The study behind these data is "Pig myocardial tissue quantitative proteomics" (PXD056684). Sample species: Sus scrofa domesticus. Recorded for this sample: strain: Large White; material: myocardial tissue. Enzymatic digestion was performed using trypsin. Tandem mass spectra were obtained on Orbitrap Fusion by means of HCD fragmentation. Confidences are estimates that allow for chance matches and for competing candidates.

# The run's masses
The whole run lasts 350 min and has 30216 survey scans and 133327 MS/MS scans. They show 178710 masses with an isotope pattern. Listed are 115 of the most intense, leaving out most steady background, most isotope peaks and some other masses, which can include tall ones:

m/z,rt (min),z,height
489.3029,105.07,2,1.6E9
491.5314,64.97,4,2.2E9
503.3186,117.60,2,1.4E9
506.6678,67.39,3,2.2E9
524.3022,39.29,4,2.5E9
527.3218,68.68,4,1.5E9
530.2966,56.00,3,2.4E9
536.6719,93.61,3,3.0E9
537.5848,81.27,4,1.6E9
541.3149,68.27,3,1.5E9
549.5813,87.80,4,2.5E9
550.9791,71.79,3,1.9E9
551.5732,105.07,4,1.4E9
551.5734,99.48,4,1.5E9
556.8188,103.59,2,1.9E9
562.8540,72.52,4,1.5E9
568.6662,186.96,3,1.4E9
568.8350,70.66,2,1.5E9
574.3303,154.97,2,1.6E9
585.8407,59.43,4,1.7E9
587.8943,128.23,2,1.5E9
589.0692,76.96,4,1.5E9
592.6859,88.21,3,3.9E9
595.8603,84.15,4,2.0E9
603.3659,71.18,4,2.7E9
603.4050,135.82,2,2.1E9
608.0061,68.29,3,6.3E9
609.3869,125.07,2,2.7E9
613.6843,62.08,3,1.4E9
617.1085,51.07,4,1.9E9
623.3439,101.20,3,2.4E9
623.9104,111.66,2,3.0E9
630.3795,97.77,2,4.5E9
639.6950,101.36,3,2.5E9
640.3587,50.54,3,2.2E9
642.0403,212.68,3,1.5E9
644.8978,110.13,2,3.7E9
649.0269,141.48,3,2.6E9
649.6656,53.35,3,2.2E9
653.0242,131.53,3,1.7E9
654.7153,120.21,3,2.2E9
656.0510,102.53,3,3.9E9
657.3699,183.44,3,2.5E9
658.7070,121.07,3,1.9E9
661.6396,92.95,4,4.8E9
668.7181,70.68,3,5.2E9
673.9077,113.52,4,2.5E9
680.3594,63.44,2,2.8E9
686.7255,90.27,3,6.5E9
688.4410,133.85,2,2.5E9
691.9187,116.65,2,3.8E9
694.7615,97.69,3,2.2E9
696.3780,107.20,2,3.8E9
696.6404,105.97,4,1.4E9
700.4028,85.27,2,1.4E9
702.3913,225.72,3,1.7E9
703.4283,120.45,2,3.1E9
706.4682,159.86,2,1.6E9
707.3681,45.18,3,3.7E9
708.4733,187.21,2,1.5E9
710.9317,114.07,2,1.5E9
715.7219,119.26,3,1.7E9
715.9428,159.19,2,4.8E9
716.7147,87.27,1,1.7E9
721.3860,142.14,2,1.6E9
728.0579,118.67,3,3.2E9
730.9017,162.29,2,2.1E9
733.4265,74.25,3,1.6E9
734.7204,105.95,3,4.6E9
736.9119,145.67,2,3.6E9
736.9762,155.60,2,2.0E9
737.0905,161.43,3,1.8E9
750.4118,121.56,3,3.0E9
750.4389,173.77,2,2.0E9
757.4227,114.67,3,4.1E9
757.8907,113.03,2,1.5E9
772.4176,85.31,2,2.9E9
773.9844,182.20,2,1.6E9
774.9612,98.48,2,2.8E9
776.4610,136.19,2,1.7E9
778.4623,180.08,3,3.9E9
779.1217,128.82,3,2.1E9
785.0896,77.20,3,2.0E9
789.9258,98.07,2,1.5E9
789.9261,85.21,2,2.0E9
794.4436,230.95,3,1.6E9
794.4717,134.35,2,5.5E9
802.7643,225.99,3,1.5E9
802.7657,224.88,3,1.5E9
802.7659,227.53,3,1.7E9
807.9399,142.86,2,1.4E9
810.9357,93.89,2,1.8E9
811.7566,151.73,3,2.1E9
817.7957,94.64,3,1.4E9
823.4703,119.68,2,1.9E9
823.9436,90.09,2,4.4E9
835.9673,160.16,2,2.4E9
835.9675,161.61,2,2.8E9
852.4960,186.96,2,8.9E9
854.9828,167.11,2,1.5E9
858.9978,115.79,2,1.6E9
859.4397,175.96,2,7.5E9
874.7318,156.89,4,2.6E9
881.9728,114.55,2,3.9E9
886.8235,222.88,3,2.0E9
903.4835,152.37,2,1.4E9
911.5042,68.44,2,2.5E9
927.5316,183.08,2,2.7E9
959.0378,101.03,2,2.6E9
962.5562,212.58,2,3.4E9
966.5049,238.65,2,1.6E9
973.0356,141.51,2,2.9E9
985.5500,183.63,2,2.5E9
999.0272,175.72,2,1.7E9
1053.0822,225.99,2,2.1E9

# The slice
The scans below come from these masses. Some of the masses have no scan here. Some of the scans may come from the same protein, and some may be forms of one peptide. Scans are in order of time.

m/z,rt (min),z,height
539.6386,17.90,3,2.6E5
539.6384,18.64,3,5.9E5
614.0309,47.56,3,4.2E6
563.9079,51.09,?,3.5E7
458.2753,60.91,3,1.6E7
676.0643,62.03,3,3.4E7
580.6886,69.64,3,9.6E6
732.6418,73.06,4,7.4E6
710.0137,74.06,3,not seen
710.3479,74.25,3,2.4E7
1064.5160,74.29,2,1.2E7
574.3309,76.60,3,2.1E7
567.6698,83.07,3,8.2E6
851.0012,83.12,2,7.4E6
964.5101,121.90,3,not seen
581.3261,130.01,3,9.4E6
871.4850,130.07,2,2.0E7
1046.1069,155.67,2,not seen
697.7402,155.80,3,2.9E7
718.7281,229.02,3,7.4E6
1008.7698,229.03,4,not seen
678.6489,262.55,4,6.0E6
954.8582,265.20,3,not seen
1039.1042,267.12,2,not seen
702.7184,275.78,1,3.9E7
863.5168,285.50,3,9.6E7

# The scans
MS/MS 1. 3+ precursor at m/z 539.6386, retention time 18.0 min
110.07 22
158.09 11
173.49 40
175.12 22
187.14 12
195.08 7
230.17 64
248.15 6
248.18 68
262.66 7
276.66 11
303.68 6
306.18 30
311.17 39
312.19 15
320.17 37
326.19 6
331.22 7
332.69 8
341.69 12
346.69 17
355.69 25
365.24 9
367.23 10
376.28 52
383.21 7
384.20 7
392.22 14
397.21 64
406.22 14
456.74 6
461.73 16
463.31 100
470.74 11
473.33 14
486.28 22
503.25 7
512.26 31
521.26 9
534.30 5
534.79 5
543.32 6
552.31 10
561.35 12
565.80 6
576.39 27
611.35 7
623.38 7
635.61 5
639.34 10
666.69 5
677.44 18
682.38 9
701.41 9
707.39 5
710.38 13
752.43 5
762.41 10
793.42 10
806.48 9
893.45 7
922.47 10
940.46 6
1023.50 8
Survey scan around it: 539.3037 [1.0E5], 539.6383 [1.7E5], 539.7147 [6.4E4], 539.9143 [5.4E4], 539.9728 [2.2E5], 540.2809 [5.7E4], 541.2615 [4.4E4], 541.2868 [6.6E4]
Peak identities: y1 at 376.28; y2 at 463.31; y3 at 576.39; y4 at 677.44; y5 at 806.48; b2^2 at 248.15; b3 at 552.31; b3^2 at 276.66; b4 at 639.34; b4^2 at 320.17; b5 at 710.38; b5^2 at 355.69; b6^2 at 406.22; b7^2 at 470.74; b8^2 at 521.26; b3-H2O at 534.30; b4-H2O^2 at 311.17; b5-H2O^2 at 346.69; b6-H2O at 793.42; b6-H2O^2 at 397.21; b7-H2O^2 at 461.73; b8-H2O at 1023.50; b8-H2O^2 at 512.26; a4 at 611.35; a5 at 682.38; imm H at 110.07; tag ion at 230.17
Proposed peptide: (+229.16)-AH(+57.02)GSATETISK(+229.16)
Assignment confidence: 0.75
Competing matches: anything else (0.25)

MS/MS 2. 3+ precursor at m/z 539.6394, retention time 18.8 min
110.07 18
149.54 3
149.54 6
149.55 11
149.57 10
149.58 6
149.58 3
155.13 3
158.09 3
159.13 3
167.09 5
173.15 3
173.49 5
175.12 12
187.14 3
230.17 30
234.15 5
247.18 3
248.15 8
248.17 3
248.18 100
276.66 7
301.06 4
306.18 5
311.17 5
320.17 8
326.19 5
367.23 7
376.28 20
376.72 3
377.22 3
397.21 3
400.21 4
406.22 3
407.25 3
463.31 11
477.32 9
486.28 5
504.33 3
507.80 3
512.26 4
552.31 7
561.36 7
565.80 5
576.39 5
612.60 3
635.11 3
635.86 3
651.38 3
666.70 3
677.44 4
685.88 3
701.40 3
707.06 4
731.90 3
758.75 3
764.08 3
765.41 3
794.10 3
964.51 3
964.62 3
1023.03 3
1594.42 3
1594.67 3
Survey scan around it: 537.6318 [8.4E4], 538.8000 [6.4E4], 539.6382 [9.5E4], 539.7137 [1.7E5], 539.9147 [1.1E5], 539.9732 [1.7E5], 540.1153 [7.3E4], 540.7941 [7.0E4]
Peak identities: y1 at 376.28; y2 at 463.31; y3 at 576.39; y4 at 677.44; b2^2 at 248.15; b3 at 552.31; b3^2 at 276.66; b4^2 at 320.17; b6^2 at 406.22; b4-H2O^2 at 311.17; b6-H2O^2 at 397.21; b8-H2O^2 at 512.26; imm H at 110.07; tag ion at 230.17
Proposed peptide: (+229.16)-AH(+57.02)GSATETISK(+229.16)
Assignment confidence: 0.75
Competing matches: anything else (0.25)

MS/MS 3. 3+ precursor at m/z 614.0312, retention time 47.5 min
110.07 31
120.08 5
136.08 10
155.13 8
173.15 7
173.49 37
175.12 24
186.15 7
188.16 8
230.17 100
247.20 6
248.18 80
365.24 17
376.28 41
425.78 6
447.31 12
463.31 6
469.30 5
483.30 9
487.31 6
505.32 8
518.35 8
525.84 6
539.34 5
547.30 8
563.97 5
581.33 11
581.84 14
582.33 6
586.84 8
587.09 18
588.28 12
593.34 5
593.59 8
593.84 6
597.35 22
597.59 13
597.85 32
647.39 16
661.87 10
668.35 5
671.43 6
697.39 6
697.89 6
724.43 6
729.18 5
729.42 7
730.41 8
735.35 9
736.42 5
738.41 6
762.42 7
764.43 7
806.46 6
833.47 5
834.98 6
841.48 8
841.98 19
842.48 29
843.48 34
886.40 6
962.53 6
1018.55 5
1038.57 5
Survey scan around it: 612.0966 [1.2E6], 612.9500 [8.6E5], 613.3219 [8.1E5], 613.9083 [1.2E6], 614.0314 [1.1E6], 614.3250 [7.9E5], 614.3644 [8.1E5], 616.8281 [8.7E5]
Peak identities: y1 at 376.28; y2 at 447.31; y3 at 518.35; y4 at 647.39; y5 at 762.42; y7 at 962.53; y9^2 at 724.43; b4^2 at 483.30; b6^2 at 597.35; b7^2 at 661.87; b8^2 at 697.39; a1 at 365.24; imm Y at 136.08; tag ion at 230.17; b6^2 13C at 597.85; b8^2 13C at 697.89
Proposed peptide: (+229.16)-YK(+229.16)QSLDEAAK(+229.16)
Assignment confidence: 0.99

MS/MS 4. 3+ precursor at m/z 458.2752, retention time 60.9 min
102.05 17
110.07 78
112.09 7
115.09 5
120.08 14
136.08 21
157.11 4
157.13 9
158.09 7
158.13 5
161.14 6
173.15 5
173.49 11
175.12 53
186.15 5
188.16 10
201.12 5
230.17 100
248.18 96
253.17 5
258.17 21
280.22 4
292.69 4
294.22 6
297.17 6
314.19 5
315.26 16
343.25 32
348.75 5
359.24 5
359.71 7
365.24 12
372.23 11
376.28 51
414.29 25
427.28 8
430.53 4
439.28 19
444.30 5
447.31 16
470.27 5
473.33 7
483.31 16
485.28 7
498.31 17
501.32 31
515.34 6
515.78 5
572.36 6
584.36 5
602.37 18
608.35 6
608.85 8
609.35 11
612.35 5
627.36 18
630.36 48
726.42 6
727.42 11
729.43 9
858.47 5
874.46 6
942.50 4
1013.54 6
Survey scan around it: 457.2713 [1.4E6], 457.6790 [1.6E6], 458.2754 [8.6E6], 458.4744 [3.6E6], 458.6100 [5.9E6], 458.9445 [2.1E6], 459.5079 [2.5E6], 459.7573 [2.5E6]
Peak identities: y1 at 175.12; y3 at 444.30; y4 at 515.34; y4^2 at 258.17; y6^2 at 372.23; y9^2 at 515.78; b1 at 343.25; b2 at 414.29; b3 at 501.32; b4 at 630.36; b5 at 729.43; b6 at 858.47; y1-H2O at 157.11; y1-NH3 at 158.09; y2-NH3 at 314.19; y3-NH3 at 427.28; y4-NH3 at 498.31; y5-NH3 at 627.36; y6-NH3 at 726.42; y8-NH3 at 942.50; y9-NH3 at 1013.54; b3-H2O at 483.31; b4-H2O at 612.35; a1 at 315.26; a3 at 473.33; a4 at 602.37; int. EALR at 470.27; imm E at 102.05; imm R-NH3 at 112.09; tag ion at 230.17
Proposed peptide: (+229.16)-LASEVEALRR
Assignment confidence: 0.99

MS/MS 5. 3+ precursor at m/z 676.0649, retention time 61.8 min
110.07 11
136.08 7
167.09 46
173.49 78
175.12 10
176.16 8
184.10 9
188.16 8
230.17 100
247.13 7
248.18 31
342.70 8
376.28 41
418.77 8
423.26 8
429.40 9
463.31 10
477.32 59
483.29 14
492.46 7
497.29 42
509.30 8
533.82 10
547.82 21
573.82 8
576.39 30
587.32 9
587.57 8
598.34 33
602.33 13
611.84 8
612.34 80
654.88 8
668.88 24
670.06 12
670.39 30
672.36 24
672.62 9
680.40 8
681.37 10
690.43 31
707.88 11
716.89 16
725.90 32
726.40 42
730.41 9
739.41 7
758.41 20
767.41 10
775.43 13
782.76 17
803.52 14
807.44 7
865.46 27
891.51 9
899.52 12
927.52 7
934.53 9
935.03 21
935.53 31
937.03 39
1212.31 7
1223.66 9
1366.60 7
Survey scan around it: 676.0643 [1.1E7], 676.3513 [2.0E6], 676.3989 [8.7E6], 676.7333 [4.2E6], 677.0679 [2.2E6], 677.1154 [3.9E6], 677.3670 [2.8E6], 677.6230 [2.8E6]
Peak identities: y1 at 376.28; y2 at 477.32; y3 at 576.39; y4 at 690.43; y5 at 803.52; b4^2 at 497.29; b5^2 at 547.82; b6 at 1223.66; b6^2 at 612.34; b7^2 at 668.88; b8^2 at 725.90; b9^2 at 775.43; b8-H2O^2 at 716.89; prec-H2O^3 at 670.06; prec-NH3^3 at 670.39; imm Y at 136.08; tag ion at 230.17; b8^2 13C at 726.40
Proposed peptide: (+229.16)-NK(+229.16)YETEINVTK(+229.16)
Assignment confidence: 0.99

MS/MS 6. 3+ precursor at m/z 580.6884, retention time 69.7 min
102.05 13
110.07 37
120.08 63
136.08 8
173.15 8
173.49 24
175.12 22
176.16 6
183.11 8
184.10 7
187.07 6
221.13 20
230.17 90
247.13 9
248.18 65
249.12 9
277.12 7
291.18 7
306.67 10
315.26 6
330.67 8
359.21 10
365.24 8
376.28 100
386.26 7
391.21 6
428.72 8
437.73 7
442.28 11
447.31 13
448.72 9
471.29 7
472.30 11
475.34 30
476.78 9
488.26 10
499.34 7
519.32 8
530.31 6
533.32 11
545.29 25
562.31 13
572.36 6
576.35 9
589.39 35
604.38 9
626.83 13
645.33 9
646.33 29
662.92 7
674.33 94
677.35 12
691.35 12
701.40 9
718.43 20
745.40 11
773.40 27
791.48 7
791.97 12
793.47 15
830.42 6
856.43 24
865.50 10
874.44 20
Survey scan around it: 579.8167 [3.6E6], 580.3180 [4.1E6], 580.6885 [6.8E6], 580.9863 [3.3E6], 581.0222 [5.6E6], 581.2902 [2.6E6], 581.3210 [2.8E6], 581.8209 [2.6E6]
Peak identities: y1 at 376.28; y2 at 447.31; y3 at 576.35; b4^2 at 476.78; b5^2 at 533.32; imm E at 102.05; imm Y at 136.08; tag ion at 230.17
Proposed peptide: (+229.16)-DK(+229.16)YSLVEAK(+229.16)
Assignment confidence: 0.90
Another precursor seems to contribute: (+229.16)-SGNGEVTFENVK(+229.16) (3+, m/z 580.32): y2 at 475.34; b3 at 488.26; b4 at 545.29; y3 at 589.39; b5 at 674.33; y4 at 718.43; b6 at 773.40; y5 at 865.50; b7 at 874.44

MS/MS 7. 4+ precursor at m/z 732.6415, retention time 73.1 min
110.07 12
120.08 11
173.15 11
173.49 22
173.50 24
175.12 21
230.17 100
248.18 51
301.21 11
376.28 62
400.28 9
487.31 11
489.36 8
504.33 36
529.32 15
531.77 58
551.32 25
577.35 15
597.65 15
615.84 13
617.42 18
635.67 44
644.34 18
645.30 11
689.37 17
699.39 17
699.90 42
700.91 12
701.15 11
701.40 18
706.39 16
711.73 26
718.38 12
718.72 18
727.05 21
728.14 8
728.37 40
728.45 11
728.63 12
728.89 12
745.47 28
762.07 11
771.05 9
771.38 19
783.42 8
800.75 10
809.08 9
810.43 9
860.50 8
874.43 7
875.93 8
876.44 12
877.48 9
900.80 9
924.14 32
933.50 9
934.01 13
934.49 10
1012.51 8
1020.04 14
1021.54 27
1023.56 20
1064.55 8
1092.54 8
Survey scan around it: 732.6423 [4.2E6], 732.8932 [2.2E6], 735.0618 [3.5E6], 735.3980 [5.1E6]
Peak identities: y1 at 376.28; y2 at 504.33; y3 at 617.42; y4 at 745.47; y5 at 860.50; y6 at 1023.56; y11^2 at 933.50; y13^2 at 1064.55; y14^3 at 762.07; y17^3 at 876.44; b1 at 301.21; b2 at 400.28; b3 at 529.32; b4 at 644.34; b7^2 at 531.77; b12^3 at 635.67; b14^3 at 728.37; b15^3 at 771.05; y2-NH3 at 487.31; y4-NH3 at 728.45; b5-NH3 at 783.42; prec-H2O^4 at 728.14; imm F at 120.08; tag ion at 230.17; b15^3 13C at 771.38; y11^2 13C at 934.01
Proposed peptide: (+229.16)-AVEDRFDQQK(+229.16)NDYDQLQK(+229.16)
Assignment confidence: 0.99

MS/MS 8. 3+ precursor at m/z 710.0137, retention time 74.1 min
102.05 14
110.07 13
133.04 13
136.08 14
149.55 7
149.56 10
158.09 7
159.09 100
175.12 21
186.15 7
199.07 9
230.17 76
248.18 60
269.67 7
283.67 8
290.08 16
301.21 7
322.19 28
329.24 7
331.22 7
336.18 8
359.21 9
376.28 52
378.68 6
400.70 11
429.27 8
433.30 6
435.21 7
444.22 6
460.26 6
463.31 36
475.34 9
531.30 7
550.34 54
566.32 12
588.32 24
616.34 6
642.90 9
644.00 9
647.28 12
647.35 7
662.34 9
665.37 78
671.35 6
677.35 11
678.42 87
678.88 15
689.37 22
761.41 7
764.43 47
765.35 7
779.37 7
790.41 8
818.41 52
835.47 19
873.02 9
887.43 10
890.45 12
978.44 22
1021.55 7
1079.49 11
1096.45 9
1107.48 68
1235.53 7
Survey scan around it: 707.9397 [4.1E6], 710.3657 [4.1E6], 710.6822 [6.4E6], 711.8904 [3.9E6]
Peak identities: y1 at 376.28; y2 at 463.31; y3 at 550.34; y4 at 665.37; y5 at 764.43; y6 at 835.47; y7 at 1021.55; b1 at 359.21; b2 at 460.26; b3 at 588.32; b4 at 689.37; b5 at 818.41; b6 at 978.44; b7 at 1107.48; y4-H2O at 647.35; b4-H2O at 671.35; a1 at 331.22; a5 at 790.41; a7 at 1079.49; int. EC(+57.02) at 290.08; imm E at 102.05; imm C(cam) at 133.04; imm W at 159.09; tag ion at 230.17
Proposed peptide: (+229.16)-ETQTEC(+57.02)EWAVDSSK(+229.16)
Assignment confidence: 0.99

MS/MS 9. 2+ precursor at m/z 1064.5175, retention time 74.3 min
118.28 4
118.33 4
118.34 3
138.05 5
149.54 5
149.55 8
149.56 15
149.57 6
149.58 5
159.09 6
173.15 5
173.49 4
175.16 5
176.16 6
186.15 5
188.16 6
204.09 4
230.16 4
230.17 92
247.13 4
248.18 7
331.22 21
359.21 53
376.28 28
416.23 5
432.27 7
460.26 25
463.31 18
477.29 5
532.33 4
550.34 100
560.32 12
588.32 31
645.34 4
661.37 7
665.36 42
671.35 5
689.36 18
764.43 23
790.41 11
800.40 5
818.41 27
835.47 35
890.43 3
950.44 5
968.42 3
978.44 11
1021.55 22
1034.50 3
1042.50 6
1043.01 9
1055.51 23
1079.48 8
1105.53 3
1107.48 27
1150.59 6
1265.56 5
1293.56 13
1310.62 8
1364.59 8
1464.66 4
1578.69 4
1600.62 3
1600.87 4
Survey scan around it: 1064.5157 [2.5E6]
The same neutral mass as scan 8, in a different charge state and at about the same time. The peaks in common include that scan's b7, y1, y2, y3, y4, y5, y6 and y7.
Peak identities: y1 at 376.28; y2 at 463.31; y3 at 550.34; y4 at 665.36; y5 at 764.43; y6 at 835.47; y7 at 1021.55; y8 at 1150.59; y9 at 1310.62; b1 at 359.21; b2 at 460.26; b3 at 588.32; b4 at 689.36; b5 at 818.41; b6 at 978.44; b7 at 1107.48; b8 at 1293.56; b9 at 1364.59; b11 at 1578.69; y3-H2O at 532.33; b4-H2O at 671.35; b5-H2O at 800.40; a1 at 331.22; a2 at 432.27; a3 at 560.32; a4 at 661.37; a5 at 790.41; a6 at 950.44; a8 at 1265.56; prec-H2O^2 at 1055.51; imm W at 159.09; tag ion at 230.17
Proposed peptide: (+229.16)-ETQTEC(+57.02)EWAVDSSK(+229.16)
Assignment confidence: 0.99

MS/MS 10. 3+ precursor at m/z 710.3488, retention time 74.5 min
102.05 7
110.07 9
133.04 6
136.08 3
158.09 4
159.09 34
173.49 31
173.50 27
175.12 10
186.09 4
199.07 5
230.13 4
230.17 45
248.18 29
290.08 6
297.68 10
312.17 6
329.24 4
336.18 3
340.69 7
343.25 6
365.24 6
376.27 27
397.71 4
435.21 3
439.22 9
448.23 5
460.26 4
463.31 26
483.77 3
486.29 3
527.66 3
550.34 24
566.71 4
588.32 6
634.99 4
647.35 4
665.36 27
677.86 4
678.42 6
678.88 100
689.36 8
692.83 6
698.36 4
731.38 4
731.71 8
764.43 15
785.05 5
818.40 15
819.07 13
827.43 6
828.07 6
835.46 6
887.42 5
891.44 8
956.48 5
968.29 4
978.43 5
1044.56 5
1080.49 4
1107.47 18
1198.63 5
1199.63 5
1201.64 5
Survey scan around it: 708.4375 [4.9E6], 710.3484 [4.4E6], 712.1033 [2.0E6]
Peak identities: y1 at 376.27; y2 at 463.31; y3 at 550.34; y4 at 665.36; y5 at 764.43; y6 at 835.46; b2 at 460.26; b3 at 588.32; b4 at 689.36; b5 at 818.40; b6 at 978.43; b7 at 1107.47; y4-H2O at 647.35; imm E at 102.05; imm C(cam) at 133.04; imm W at 159.09; tag ion at 230.17
Proposed peptide: (+229.16)-ETQTEC(+57.02)EWAVDSSK(+229.16) with an M+1 precursor
Assignment confidence: 0.99

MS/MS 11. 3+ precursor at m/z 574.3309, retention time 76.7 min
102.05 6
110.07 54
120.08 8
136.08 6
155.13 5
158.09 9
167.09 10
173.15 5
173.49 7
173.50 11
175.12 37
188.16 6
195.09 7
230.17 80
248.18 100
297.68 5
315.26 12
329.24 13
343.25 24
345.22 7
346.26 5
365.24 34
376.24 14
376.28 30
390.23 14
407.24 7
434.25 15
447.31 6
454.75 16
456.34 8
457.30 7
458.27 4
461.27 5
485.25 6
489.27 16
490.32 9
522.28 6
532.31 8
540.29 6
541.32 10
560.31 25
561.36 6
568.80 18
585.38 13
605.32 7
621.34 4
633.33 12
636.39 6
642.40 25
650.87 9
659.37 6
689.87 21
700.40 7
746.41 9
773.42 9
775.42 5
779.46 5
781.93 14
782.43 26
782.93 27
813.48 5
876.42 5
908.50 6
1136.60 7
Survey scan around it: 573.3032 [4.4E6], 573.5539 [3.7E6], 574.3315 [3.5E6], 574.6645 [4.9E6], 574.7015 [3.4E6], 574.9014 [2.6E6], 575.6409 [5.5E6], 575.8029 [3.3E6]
Peak identities: nothing assigned
Proposed peptide: no peptide assigned

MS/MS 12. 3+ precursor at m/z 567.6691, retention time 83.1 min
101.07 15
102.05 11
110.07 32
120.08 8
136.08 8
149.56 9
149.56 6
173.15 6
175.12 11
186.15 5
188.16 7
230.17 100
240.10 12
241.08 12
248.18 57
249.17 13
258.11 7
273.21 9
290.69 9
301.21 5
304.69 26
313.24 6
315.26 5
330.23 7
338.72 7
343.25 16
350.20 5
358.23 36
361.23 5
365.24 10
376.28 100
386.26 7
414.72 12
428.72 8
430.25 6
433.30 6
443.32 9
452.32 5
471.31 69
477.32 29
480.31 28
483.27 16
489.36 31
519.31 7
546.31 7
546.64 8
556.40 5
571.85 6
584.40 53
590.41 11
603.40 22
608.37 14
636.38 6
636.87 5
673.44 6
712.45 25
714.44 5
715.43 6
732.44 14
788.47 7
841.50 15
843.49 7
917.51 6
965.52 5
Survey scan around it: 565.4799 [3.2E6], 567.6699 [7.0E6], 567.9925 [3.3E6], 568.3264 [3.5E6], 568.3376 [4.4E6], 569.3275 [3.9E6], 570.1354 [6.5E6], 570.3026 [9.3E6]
Peak identities: y1 at 376.28; y2 at 489.36; y3 at 603.40; y4 at 732.44; b1 at 358.23; b2 at 471.31; b3 at 584.40; b4 at 712.45; b5 at 841.50; y4-H2O at 714.44; a1 at 330.23; a2 at 443.32; a3 at 556.40; imm Q at 101.07; imm E at 102.05; tag ion at 230.17
Proposed peptide: (+229.16)-QLLQEQENLK(+229.16)
Assignment confidence: 0.99

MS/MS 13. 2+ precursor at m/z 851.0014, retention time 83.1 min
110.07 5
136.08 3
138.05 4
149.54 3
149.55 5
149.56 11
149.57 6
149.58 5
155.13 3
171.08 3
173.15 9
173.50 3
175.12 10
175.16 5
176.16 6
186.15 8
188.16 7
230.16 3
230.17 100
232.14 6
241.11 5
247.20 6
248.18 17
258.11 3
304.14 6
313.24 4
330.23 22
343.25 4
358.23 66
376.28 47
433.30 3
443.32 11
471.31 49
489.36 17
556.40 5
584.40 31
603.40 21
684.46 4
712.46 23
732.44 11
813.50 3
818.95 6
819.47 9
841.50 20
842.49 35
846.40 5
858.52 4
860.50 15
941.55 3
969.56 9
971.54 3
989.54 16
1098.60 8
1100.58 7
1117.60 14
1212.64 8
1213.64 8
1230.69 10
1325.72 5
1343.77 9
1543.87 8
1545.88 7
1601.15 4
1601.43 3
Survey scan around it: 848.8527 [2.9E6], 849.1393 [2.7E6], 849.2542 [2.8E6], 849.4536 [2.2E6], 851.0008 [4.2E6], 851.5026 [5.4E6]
The same neutral mass as scan 12, in a different charge state and at about the same time. Shared peaks include scan 12's b2, b3, b4, b5, y1, y2, y3 and y4.
Peak identities: y1 at 376.28; y2 at 489.36; y3 at 603.40; y4 at 732.44; y5 at 860.50; y6 at 989.54; y7 at 1117.60; y8 at 1230.69; y9 at 1343.77; b1 at 358.23; b2 at 471.31; b3 at 584.40; b4 at 712.46; b5 at 841.50; b6 at 969.56; b7 at 1098.60; b8 at 1212.64; b9 at 1325.72; y6-H2O at 971.54; y7-NH3 at 1100.58; a1 at 330.23; a2 at 443.32; a3 at 556.40; a4 at 684.46; a5 at 813.50; prec-NH3^2 at 842.49; int. QE at 258.11; tag ion at 230.17; b8 13C at 1213.64
Proposed peptide: (+229.16)-QLLQEQENLK(+229.16)
Assignment confidence: 0.99

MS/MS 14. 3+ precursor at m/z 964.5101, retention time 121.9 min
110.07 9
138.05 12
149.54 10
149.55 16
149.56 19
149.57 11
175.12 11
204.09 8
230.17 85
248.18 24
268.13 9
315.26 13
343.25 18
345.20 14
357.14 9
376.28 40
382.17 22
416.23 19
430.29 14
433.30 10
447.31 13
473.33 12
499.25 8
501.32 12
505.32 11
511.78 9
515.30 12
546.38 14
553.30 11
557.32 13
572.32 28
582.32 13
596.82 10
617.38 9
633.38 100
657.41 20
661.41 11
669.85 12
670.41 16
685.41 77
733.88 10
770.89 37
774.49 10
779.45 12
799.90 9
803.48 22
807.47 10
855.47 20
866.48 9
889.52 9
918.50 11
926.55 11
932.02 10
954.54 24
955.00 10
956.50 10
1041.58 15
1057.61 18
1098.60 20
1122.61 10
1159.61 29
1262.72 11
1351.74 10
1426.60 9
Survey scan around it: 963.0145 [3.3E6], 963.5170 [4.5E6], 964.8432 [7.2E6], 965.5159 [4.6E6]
Peak identities: y1 at 376.28; y2 at 433.30; y3 at 546.38; y4 at 661.41; y5 at 774.49; y6 at 889.52; y9 at 1262.72; b3 at 557.32; b4 at 670.41; b5 at 807.47; b7^2 at 511.78; b10^2 at 669.85; b11^2 at 733.88; b8-H2O^2 at 553.30; b9-H2O^2 at 596.82; imm H at 110.07; tag ion at 230.17
Proposed peptide: (+229.16)-AQQIHSQTSQQYPLYDLDLGK(+229.16)
Assignment confidence: 0.90

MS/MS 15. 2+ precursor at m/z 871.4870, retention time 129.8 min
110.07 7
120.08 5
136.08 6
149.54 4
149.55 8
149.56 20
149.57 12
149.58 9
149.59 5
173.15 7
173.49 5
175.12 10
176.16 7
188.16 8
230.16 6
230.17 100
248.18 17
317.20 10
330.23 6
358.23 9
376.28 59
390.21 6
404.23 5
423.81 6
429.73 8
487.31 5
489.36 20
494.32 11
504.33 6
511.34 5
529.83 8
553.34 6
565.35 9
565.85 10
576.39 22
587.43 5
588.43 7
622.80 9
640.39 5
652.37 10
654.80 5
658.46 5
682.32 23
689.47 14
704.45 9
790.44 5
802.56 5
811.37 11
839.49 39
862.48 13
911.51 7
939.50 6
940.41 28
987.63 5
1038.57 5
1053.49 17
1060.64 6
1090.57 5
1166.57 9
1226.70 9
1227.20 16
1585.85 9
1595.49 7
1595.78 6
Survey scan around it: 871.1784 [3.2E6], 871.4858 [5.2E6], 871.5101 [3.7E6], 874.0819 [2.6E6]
Peak identities: y1 at 376.28; y2 at 489.36; y3 at 576.39; y4 at 689.47; y5 at 802.56; y7 at 1060.64; b1 at 317.20; b2 at 404.23; b4 at 682.32; b5 at 811.37; b6 at 940.41; b7 at 1053.49; b8 at 1166.57; prec-H2O^2 at 862.48; imm Y at 136.08; tag ion at 230.17
Proposed peptide: (+229.16)-SSYDEEIISLK(+229.16)
Assignment confidence: 0.99

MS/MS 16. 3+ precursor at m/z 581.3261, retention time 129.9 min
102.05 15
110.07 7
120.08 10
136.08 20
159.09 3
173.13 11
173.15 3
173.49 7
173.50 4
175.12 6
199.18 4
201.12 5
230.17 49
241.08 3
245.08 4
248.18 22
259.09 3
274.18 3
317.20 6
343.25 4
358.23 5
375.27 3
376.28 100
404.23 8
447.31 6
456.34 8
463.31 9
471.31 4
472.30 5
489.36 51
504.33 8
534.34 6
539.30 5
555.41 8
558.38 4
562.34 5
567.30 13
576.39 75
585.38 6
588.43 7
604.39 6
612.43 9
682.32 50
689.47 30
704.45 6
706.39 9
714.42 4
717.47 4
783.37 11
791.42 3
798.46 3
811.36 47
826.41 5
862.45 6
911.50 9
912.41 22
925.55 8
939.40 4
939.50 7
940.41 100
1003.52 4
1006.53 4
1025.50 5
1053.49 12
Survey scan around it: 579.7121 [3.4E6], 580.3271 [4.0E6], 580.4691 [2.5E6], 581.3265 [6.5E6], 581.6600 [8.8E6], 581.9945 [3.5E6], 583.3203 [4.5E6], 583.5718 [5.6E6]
Same neutral mass as scan 15, at another charge and at about the same time. Shared peaks include that scan's b4, b5, b6, b7, y1, y2, y3 and y4.
Peak identities: y1 at 376.28; y2 at 489.36; y3 at 576.39; y4 at 689.47; b1 at 317.20; b2 at 404.23; b3 at 567.30; b4 at 682.32; b5 at 811.36; b6 at 940.41; b7 at 1053.49; y3-H2O at 558.38; a3 at 539.30; a5 at 783.37; a6 at 912.41; a7 at 1025.50; int. IS-CO at 173.13; int. IS at 201.12; int. EE-H2O at 241.08; int. DE at 245.08; int. EE at 259.09; imm E at 102.05; imm Y at 136.08; tag ion at 230.17
Proposed peptide: (+229.16)-SSYDEEIISLK(+229.16)
Assignment confidence: 0.99
Another precursor seems to contribute: (+229.16)-ILVGPSEIGDASK(+229.16) (3+, m/z 582.01): b2 at 456.34; y2 at 463.31; y3 at 534.34; b3 at 555.41; b4 at 612.43; y5 at 706.39; b7 at 925.55

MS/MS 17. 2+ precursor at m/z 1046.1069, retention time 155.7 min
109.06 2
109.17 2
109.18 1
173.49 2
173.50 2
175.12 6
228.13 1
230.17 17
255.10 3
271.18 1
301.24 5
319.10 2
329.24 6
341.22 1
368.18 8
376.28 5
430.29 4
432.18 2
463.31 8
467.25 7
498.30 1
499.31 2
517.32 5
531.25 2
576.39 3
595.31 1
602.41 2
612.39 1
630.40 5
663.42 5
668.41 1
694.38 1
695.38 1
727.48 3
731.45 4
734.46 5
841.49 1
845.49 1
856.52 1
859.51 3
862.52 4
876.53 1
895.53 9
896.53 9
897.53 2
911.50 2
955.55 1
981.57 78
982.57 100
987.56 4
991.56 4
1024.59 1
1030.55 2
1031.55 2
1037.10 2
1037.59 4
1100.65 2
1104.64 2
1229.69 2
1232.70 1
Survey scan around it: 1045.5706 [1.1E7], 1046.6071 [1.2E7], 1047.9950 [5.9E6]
Peak identities: y1 at 376.28; y2 at 463.31; y3 at 576.39; y4 at 663.42; y5 at 734.46; y6 at 862.52; y7 at 991.56; y8 at 1104.64; y9 at 1232.70; b1 at 329.24; b2 at 430.29; b3 at 517.32; b4 at 630.40; b5 at 731.45; b6 at 859.51; b7 at 987.56; b8 at 1100.65; b9 at 1229.69; y6-NH3 at 845.49; b3-H2O at 499.31; b4-H2O at 612.39; b6-H2O at 841.49; a1 at 301.24; a4 at 602.41; prec-H2O^2 at 1037.10; prec-NH3^2 at 1037.59; tag ion at 230.17
Proposed peptide: (+229.16)-VTSLTQQLEQASISK(+229.16)
Assignment confidence: 0.99

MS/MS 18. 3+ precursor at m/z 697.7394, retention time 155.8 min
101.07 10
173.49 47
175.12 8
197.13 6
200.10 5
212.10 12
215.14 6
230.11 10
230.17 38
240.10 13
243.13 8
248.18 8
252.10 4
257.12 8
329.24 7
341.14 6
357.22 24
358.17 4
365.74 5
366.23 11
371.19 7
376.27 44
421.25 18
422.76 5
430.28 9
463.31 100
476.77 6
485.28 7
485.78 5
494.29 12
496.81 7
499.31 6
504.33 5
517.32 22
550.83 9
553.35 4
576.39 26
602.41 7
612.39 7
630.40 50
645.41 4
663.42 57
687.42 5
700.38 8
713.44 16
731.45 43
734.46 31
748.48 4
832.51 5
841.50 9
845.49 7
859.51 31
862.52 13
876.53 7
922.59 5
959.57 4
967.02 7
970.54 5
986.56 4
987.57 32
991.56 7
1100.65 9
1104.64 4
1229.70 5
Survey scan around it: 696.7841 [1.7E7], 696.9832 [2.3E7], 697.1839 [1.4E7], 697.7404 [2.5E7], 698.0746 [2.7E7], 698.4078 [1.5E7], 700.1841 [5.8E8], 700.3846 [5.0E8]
The same neutral mass as scan 17, in a different charge state and at about the same time. The peaks in common include scan 17's y1, y2, y3, y4, y5, y6, y7 and y8.
Peak identities: y1 at 376.27; y2 at 463.31; y3 at 576.39; y4 at 663.42; y5 at 734.46; y6 at 862.52; y7 at 991.56; y8 at 1104.64; b1 at 329.24; b2 at 430.28; b3 at 517.32; b4 at 630.40; b5 at 731.45; b6 at 859.51; b7 at 987.57; b8 at 1100.65; b9 at 1229.70; y4-H2O at 645.41; y6-NH3 at 845.49; y6-H2O^2 at 422.76; b3-H2O at 499.31; b4-H2O at 612.39; b5-H2O at 713.44; b6-H2O at 841.50; b7-NH3 at 970.54; a4 at 602.41; a7 at 959.57; int. LT-H2O at 197.13; int. QA at 200.10; int. TQ-H2O at 212.10; int. LT at 215.14; int. TQ at 230.11; int. LE at 243.13; int. QQ at 257.12; int. TQQ at 358.17; int. QLE at 371.19; imm Q at 101.07; tag ion at 230.17
Proposed peptide: (+229.16)-VTSLTQQLEQASISK(+229.16)
Assignment confidence: 0.99

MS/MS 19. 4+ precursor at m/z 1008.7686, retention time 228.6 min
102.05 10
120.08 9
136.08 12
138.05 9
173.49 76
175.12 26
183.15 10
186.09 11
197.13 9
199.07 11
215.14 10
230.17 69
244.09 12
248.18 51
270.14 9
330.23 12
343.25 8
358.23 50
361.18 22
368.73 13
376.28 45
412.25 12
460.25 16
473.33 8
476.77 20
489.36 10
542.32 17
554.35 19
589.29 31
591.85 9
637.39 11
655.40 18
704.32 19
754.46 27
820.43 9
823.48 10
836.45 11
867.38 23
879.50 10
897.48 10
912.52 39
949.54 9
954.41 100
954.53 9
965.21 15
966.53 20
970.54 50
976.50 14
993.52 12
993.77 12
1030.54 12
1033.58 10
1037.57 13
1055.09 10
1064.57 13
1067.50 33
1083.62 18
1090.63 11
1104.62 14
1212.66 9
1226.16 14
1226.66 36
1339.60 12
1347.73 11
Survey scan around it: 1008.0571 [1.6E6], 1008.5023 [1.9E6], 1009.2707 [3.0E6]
Peak identities: y1 at 175.12; y3 at 361.18; y4 at 460.25; y5 at 589.29; y6 at 704.32; y7 at 867.38; y8 at 954.41; y9 at 1067.50; y12 at 1339.60; b1 at 358.23; b3 at 554.35; b4 at 655.40; b5 at 754.46; b7 at 970.54; b8 at 1083.62; b15^2 at 912.52; b18^2 at 1055.09; b19^2 at 1104.62; b21^2 at 1226.16; b4-H2O at 637.39; b6-H2O at 823.48; a1 at 330.23; int. GQ at 186.09; int. PV at 197.13; int. NE at 244.09; imm E at 102.05; imm Y at 136.08; tag ion at 230.17; b21^2 13C at 1226.66
Proposed peptide: (+229.16)-QPVTVSELVDSGILRPSTVNELESGQISYDEVGER
Assignment confidence: 0.99

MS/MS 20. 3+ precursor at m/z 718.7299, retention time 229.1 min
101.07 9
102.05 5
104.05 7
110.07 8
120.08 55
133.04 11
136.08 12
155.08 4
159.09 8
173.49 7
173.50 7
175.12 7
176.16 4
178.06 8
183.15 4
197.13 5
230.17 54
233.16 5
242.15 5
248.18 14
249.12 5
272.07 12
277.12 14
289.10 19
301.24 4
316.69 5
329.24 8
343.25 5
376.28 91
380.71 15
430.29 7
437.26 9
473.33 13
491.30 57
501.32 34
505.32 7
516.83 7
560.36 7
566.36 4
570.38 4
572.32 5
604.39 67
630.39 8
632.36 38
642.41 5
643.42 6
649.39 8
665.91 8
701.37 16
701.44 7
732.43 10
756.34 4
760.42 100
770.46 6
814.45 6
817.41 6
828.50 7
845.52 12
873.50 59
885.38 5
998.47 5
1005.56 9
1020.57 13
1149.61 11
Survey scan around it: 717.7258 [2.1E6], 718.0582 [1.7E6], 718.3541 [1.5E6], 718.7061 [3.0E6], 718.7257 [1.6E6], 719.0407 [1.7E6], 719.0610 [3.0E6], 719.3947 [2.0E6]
Peak identities: y1 at 376.28; y2 at 491.30; y3 at 604.39; y5 at 845.52; y6 at 1005.56; b1 at 329.24; b2 at 430.29; b3 at 501.32; b4 at 632.36; b5 at 760.42; b6 at 873.50; b7 at 1020.57; b8 at 1149.61; y5-NH3 at 828.50; a1 at 301.24; a3 at 473.33; a5 at 732.43; int. QL at 242.15; int. FE-CO at 249.12; int. FE at 277.12; int. C(+57.02)Q at 289.10; imm Q at 101.07; imm E at 102.05; imm M at 104.05; imm F at 120.08; imm C(cam) at 133.04; tag ion at 230.17
Proposed peptide: (+229.16)-VTAMQLFEC(+57.02)QLIDK(+229.16)
Assignment confidence: 0.99

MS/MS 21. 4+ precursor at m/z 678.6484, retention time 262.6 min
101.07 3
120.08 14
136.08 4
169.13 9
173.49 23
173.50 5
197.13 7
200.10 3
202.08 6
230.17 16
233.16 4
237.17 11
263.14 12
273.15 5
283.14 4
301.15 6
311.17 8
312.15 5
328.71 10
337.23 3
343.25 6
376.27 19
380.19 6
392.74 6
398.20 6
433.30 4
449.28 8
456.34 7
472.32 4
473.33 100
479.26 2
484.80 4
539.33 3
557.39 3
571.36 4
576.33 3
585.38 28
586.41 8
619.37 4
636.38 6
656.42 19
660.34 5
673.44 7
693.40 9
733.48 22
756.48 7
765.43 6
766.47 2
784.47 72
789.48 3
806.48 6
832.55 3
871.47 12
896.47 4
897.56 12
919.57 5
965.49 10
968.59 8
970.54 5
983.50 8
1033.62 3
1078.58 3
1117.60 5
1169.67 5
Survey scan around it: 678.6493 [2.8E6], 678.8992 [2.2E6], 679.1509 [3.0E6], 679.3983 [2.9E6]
Peak identities: y1 at 376.27; y2 at 473.33; y2^2 at 237.17; y3 at 586.41; y4 at 733.48; y5 at 832.55; y6 at 919.57; y7 at 1033.62; b1 at 343.25; b2 at 456.34; b3 at 585.38; b4 at 656.42; b5 at 784.47; b6 at 897.56; b7 at 968.59; b10 at 1169.67; b5-H2O at 766.47; a3 at 557.39; a5 at 756.48; int. PV-CO at 169.13; int. PV at 197.13; int. AQ at 200.10; int. NS at 202.08; int. VNS-H2O at 283.14; int. VNS at 301.15; int. PVN at 311.17; int. VDP at 312.15; int. PVNS at 398.20; imm Q at 101.07; imm F at 120.08; tag ion at 230.17
Proposed peptide: (+229.16)-LLEAQIASGGVVDPVNSVFLPK(+229.16)
Assignment confidence: 0.99

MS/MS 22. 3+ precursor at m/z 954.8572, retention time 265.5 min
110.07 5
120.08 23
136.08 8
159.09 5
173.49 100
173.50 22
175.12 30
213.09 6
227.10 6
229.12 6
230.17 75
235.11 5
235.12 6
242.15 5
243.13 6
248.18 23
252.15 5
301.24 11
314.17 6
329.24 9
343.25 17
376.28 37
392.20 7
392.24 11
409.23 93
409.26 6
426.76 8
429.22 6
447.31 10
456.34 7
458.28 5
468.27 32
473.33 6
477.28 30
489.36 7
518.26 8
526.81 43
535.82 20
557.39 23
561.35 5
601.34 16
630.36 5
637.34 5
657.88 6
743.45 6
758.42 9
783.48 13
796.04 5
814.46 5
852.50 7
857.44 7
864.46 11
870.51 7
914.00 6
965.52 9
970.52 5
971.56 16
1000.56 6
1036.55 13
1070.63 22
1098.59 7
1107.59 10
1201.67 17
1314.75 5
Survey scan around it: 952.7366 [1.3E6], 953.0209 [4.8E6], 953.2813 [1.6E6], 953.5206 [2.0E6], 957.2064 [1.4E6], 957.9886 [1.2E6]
Peak identities: y1 at 175.12; y3 at 409.23; y5 at 637.34; y8 at 864.46; y9 at 965.52; y10 at 1036.55; y11 at 1107.59; b1 at 343.25; b2 at 456.34; b3 at 557.39; b5 at 783.48; b6 at 870.51; b7 at 971.56; b8 at 1070.63; b9 at 1201.67; b10 at 1314.75; y3-NH3 at 392.20; b6-H2O at 852.50; int. LEA at 314.17; imm H at 110.07; tag ion at 230.17
Proposed peptide: (+229.16)-LITPESTVMLLEAQAATGGIIDPHR
Assignment confidence: 0.99

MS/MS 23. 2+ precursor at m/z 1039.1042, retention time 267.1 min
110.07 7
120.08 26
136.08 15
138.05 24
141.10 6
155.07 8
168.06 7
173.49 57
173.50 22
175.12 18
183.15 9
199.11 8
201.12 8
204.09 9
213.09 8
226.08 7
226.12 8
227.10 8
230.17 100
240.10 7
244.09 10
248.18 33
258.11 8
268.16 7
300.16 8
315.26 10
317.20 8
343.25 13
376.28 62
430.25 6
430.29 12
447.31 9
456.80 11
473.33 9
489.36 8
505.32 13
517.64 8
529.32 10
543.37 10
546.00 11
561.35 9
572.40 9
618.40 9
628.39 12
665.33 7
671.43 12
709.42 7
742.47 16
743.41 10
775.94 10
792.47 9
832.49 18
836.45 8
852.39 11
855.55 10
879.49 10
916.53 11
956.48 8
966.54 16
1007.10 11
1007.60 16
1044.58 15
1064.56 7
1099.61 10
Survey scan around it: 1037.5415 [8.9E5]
Peak identities: y1 at 376.28; y2 at 489.36; b1 at 317.20; b2 at 430.29; b3 at 543.37; b4 at 671.43; b5 at 742.47; b6 at 855.55; y3-CH4SO at 572.40; prec-CH4SO^2 at 1007.10; tag ion at 230.17; prec-CH4SO^2 13C at 1007.60
Proposed peptide: (+229.16)-SLLQAILQTEDM(+15.99)LK(+229.16)
Assignment confidence: 0.99

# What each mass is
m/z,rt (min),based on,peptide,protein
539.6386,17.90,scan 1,(+229.16)-AH(+57.02)GSATETISK(+229.16) (uncertain),"Desmoplakin (A0A480EUM4), if the peptide is right"
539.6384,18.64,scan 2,(+229.16)-AH(+57.02)GSATETISK(+229.16) (uncertain),"Desmoplakin (A0A480EUM4), if the peptide is right"
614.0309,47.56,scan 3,(+229.16)-YK(+229.16)QSLDEAAK(+229.16),Desmoplakin (A0A480EUM4)
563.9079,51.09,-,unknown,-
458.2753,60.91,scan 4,(+229.16)-LASEVEALRR,Desmoplakin (A0A480EUM4)
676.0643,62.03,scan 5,(+229.16)-NK(+229.16)YETEINVTK(+229.16),Desmoplakin (A0A480EUM4)
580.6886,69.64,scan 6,(+229.16)-DK(+229.16)YSLVEAK(+229.16),Desmoplakin (A0A480EUM4)
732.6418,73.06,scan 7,(+229.16)-AVEDRFDQQK(+229.16)NDYDQLQK(+229.16),Desmoplakin (A0A480EUM4)
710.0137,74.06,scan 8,(+229.16)-ETQTEC(+57.02)EWAVDSSK(+229.16),Desmoplakin (A0A480EUM4)
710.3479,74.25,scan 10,(+229.16)-ETQTEC(+57.02)EWAVDSSK(+229.16) with an M+1 precursor,Desmoplakin (A0A480EUM4)
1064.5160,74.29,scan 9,(+229.16)-ETQTEC(+57.02)EWAVDSSK(+229.16),Desmoplakin (A0A480EUM4)
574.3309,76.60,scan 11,unknown,-
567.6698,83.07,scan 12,(+229.16)-QLLQEQENLK(+229.16),Desmoplakin (A0A480EUM4)
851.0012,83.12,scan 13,(+229.16)-QLLQEQENLK(+229.16),Desmoplakin (A0A480EUM4)
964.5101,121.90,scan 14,(+229.16)-AQQIHSQTSQQYPLYDLDLGK(+229.16),Desmoplakin (A0A480EUM4)
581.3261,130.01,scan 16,(+229.16)-SSYDEEIISLK(+229.16),Desmoplakin (A0A480EUM4)
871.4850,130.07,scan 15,(+229.16)-SSYDEEIISLK(+229.16),Desmoplakin (A0A480EUM4)
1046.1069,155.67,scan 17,(+229.16)-VTSLTQQLEQASISK(+229.16),Desmoplakin (A0A480EUM4)
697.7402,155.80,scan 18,(+229.16)-VTSLTQQLEQASISK(+229.16),Desmoplakin (A0A480EUM4)
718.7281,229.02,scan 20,(+229.16)-VTAMQLFEC(+57.02)QLIDK(+229.16),Desmoplakin (A0A480EUM4)
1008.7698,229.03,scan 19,(+229.16)-QPVTVSELVDSGILRPSTVNELESGQISYDEVGER,Desmoplakin (A0A480EUM4)
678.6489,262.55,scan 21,(+229.16)-LLEAQIASGGVVDPVNSVFLPK(+229.16),Desmoplakin (A0A480EUM4)
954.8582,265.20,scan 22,(+229.16)-LITPESTVMLLEAQAATGGIIDPHR,Desmoplakin (A0A480EUM4)
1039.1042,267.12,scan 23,(+229.16)-SLLQAILQTEDM(+15.99)LK(+229.16),Desmoplakin (A0A480EUM4)
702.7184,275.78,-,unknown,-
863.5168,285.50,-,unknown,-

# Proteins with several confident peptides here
- Scans 3, 4, 5, 6, 7, 8, 9, 10, 12, 13, 14, 15, 16, 17, 18, 19, 20, 21, 22 and 23: 15 peptides of Desmoplakin (A0A480EUM4). These scans cover residues 781-794, 844-864, 1136-1153, 1217-1227, 1362-1372, 1474-1483, 1621-1635, 1666-1685, 1961-1974, 1984-1997, 2036-2044, 2048-2072, 2133-2154 and 2224-2258 of its 2885 residues. Scans 1 and 2 may belong here too.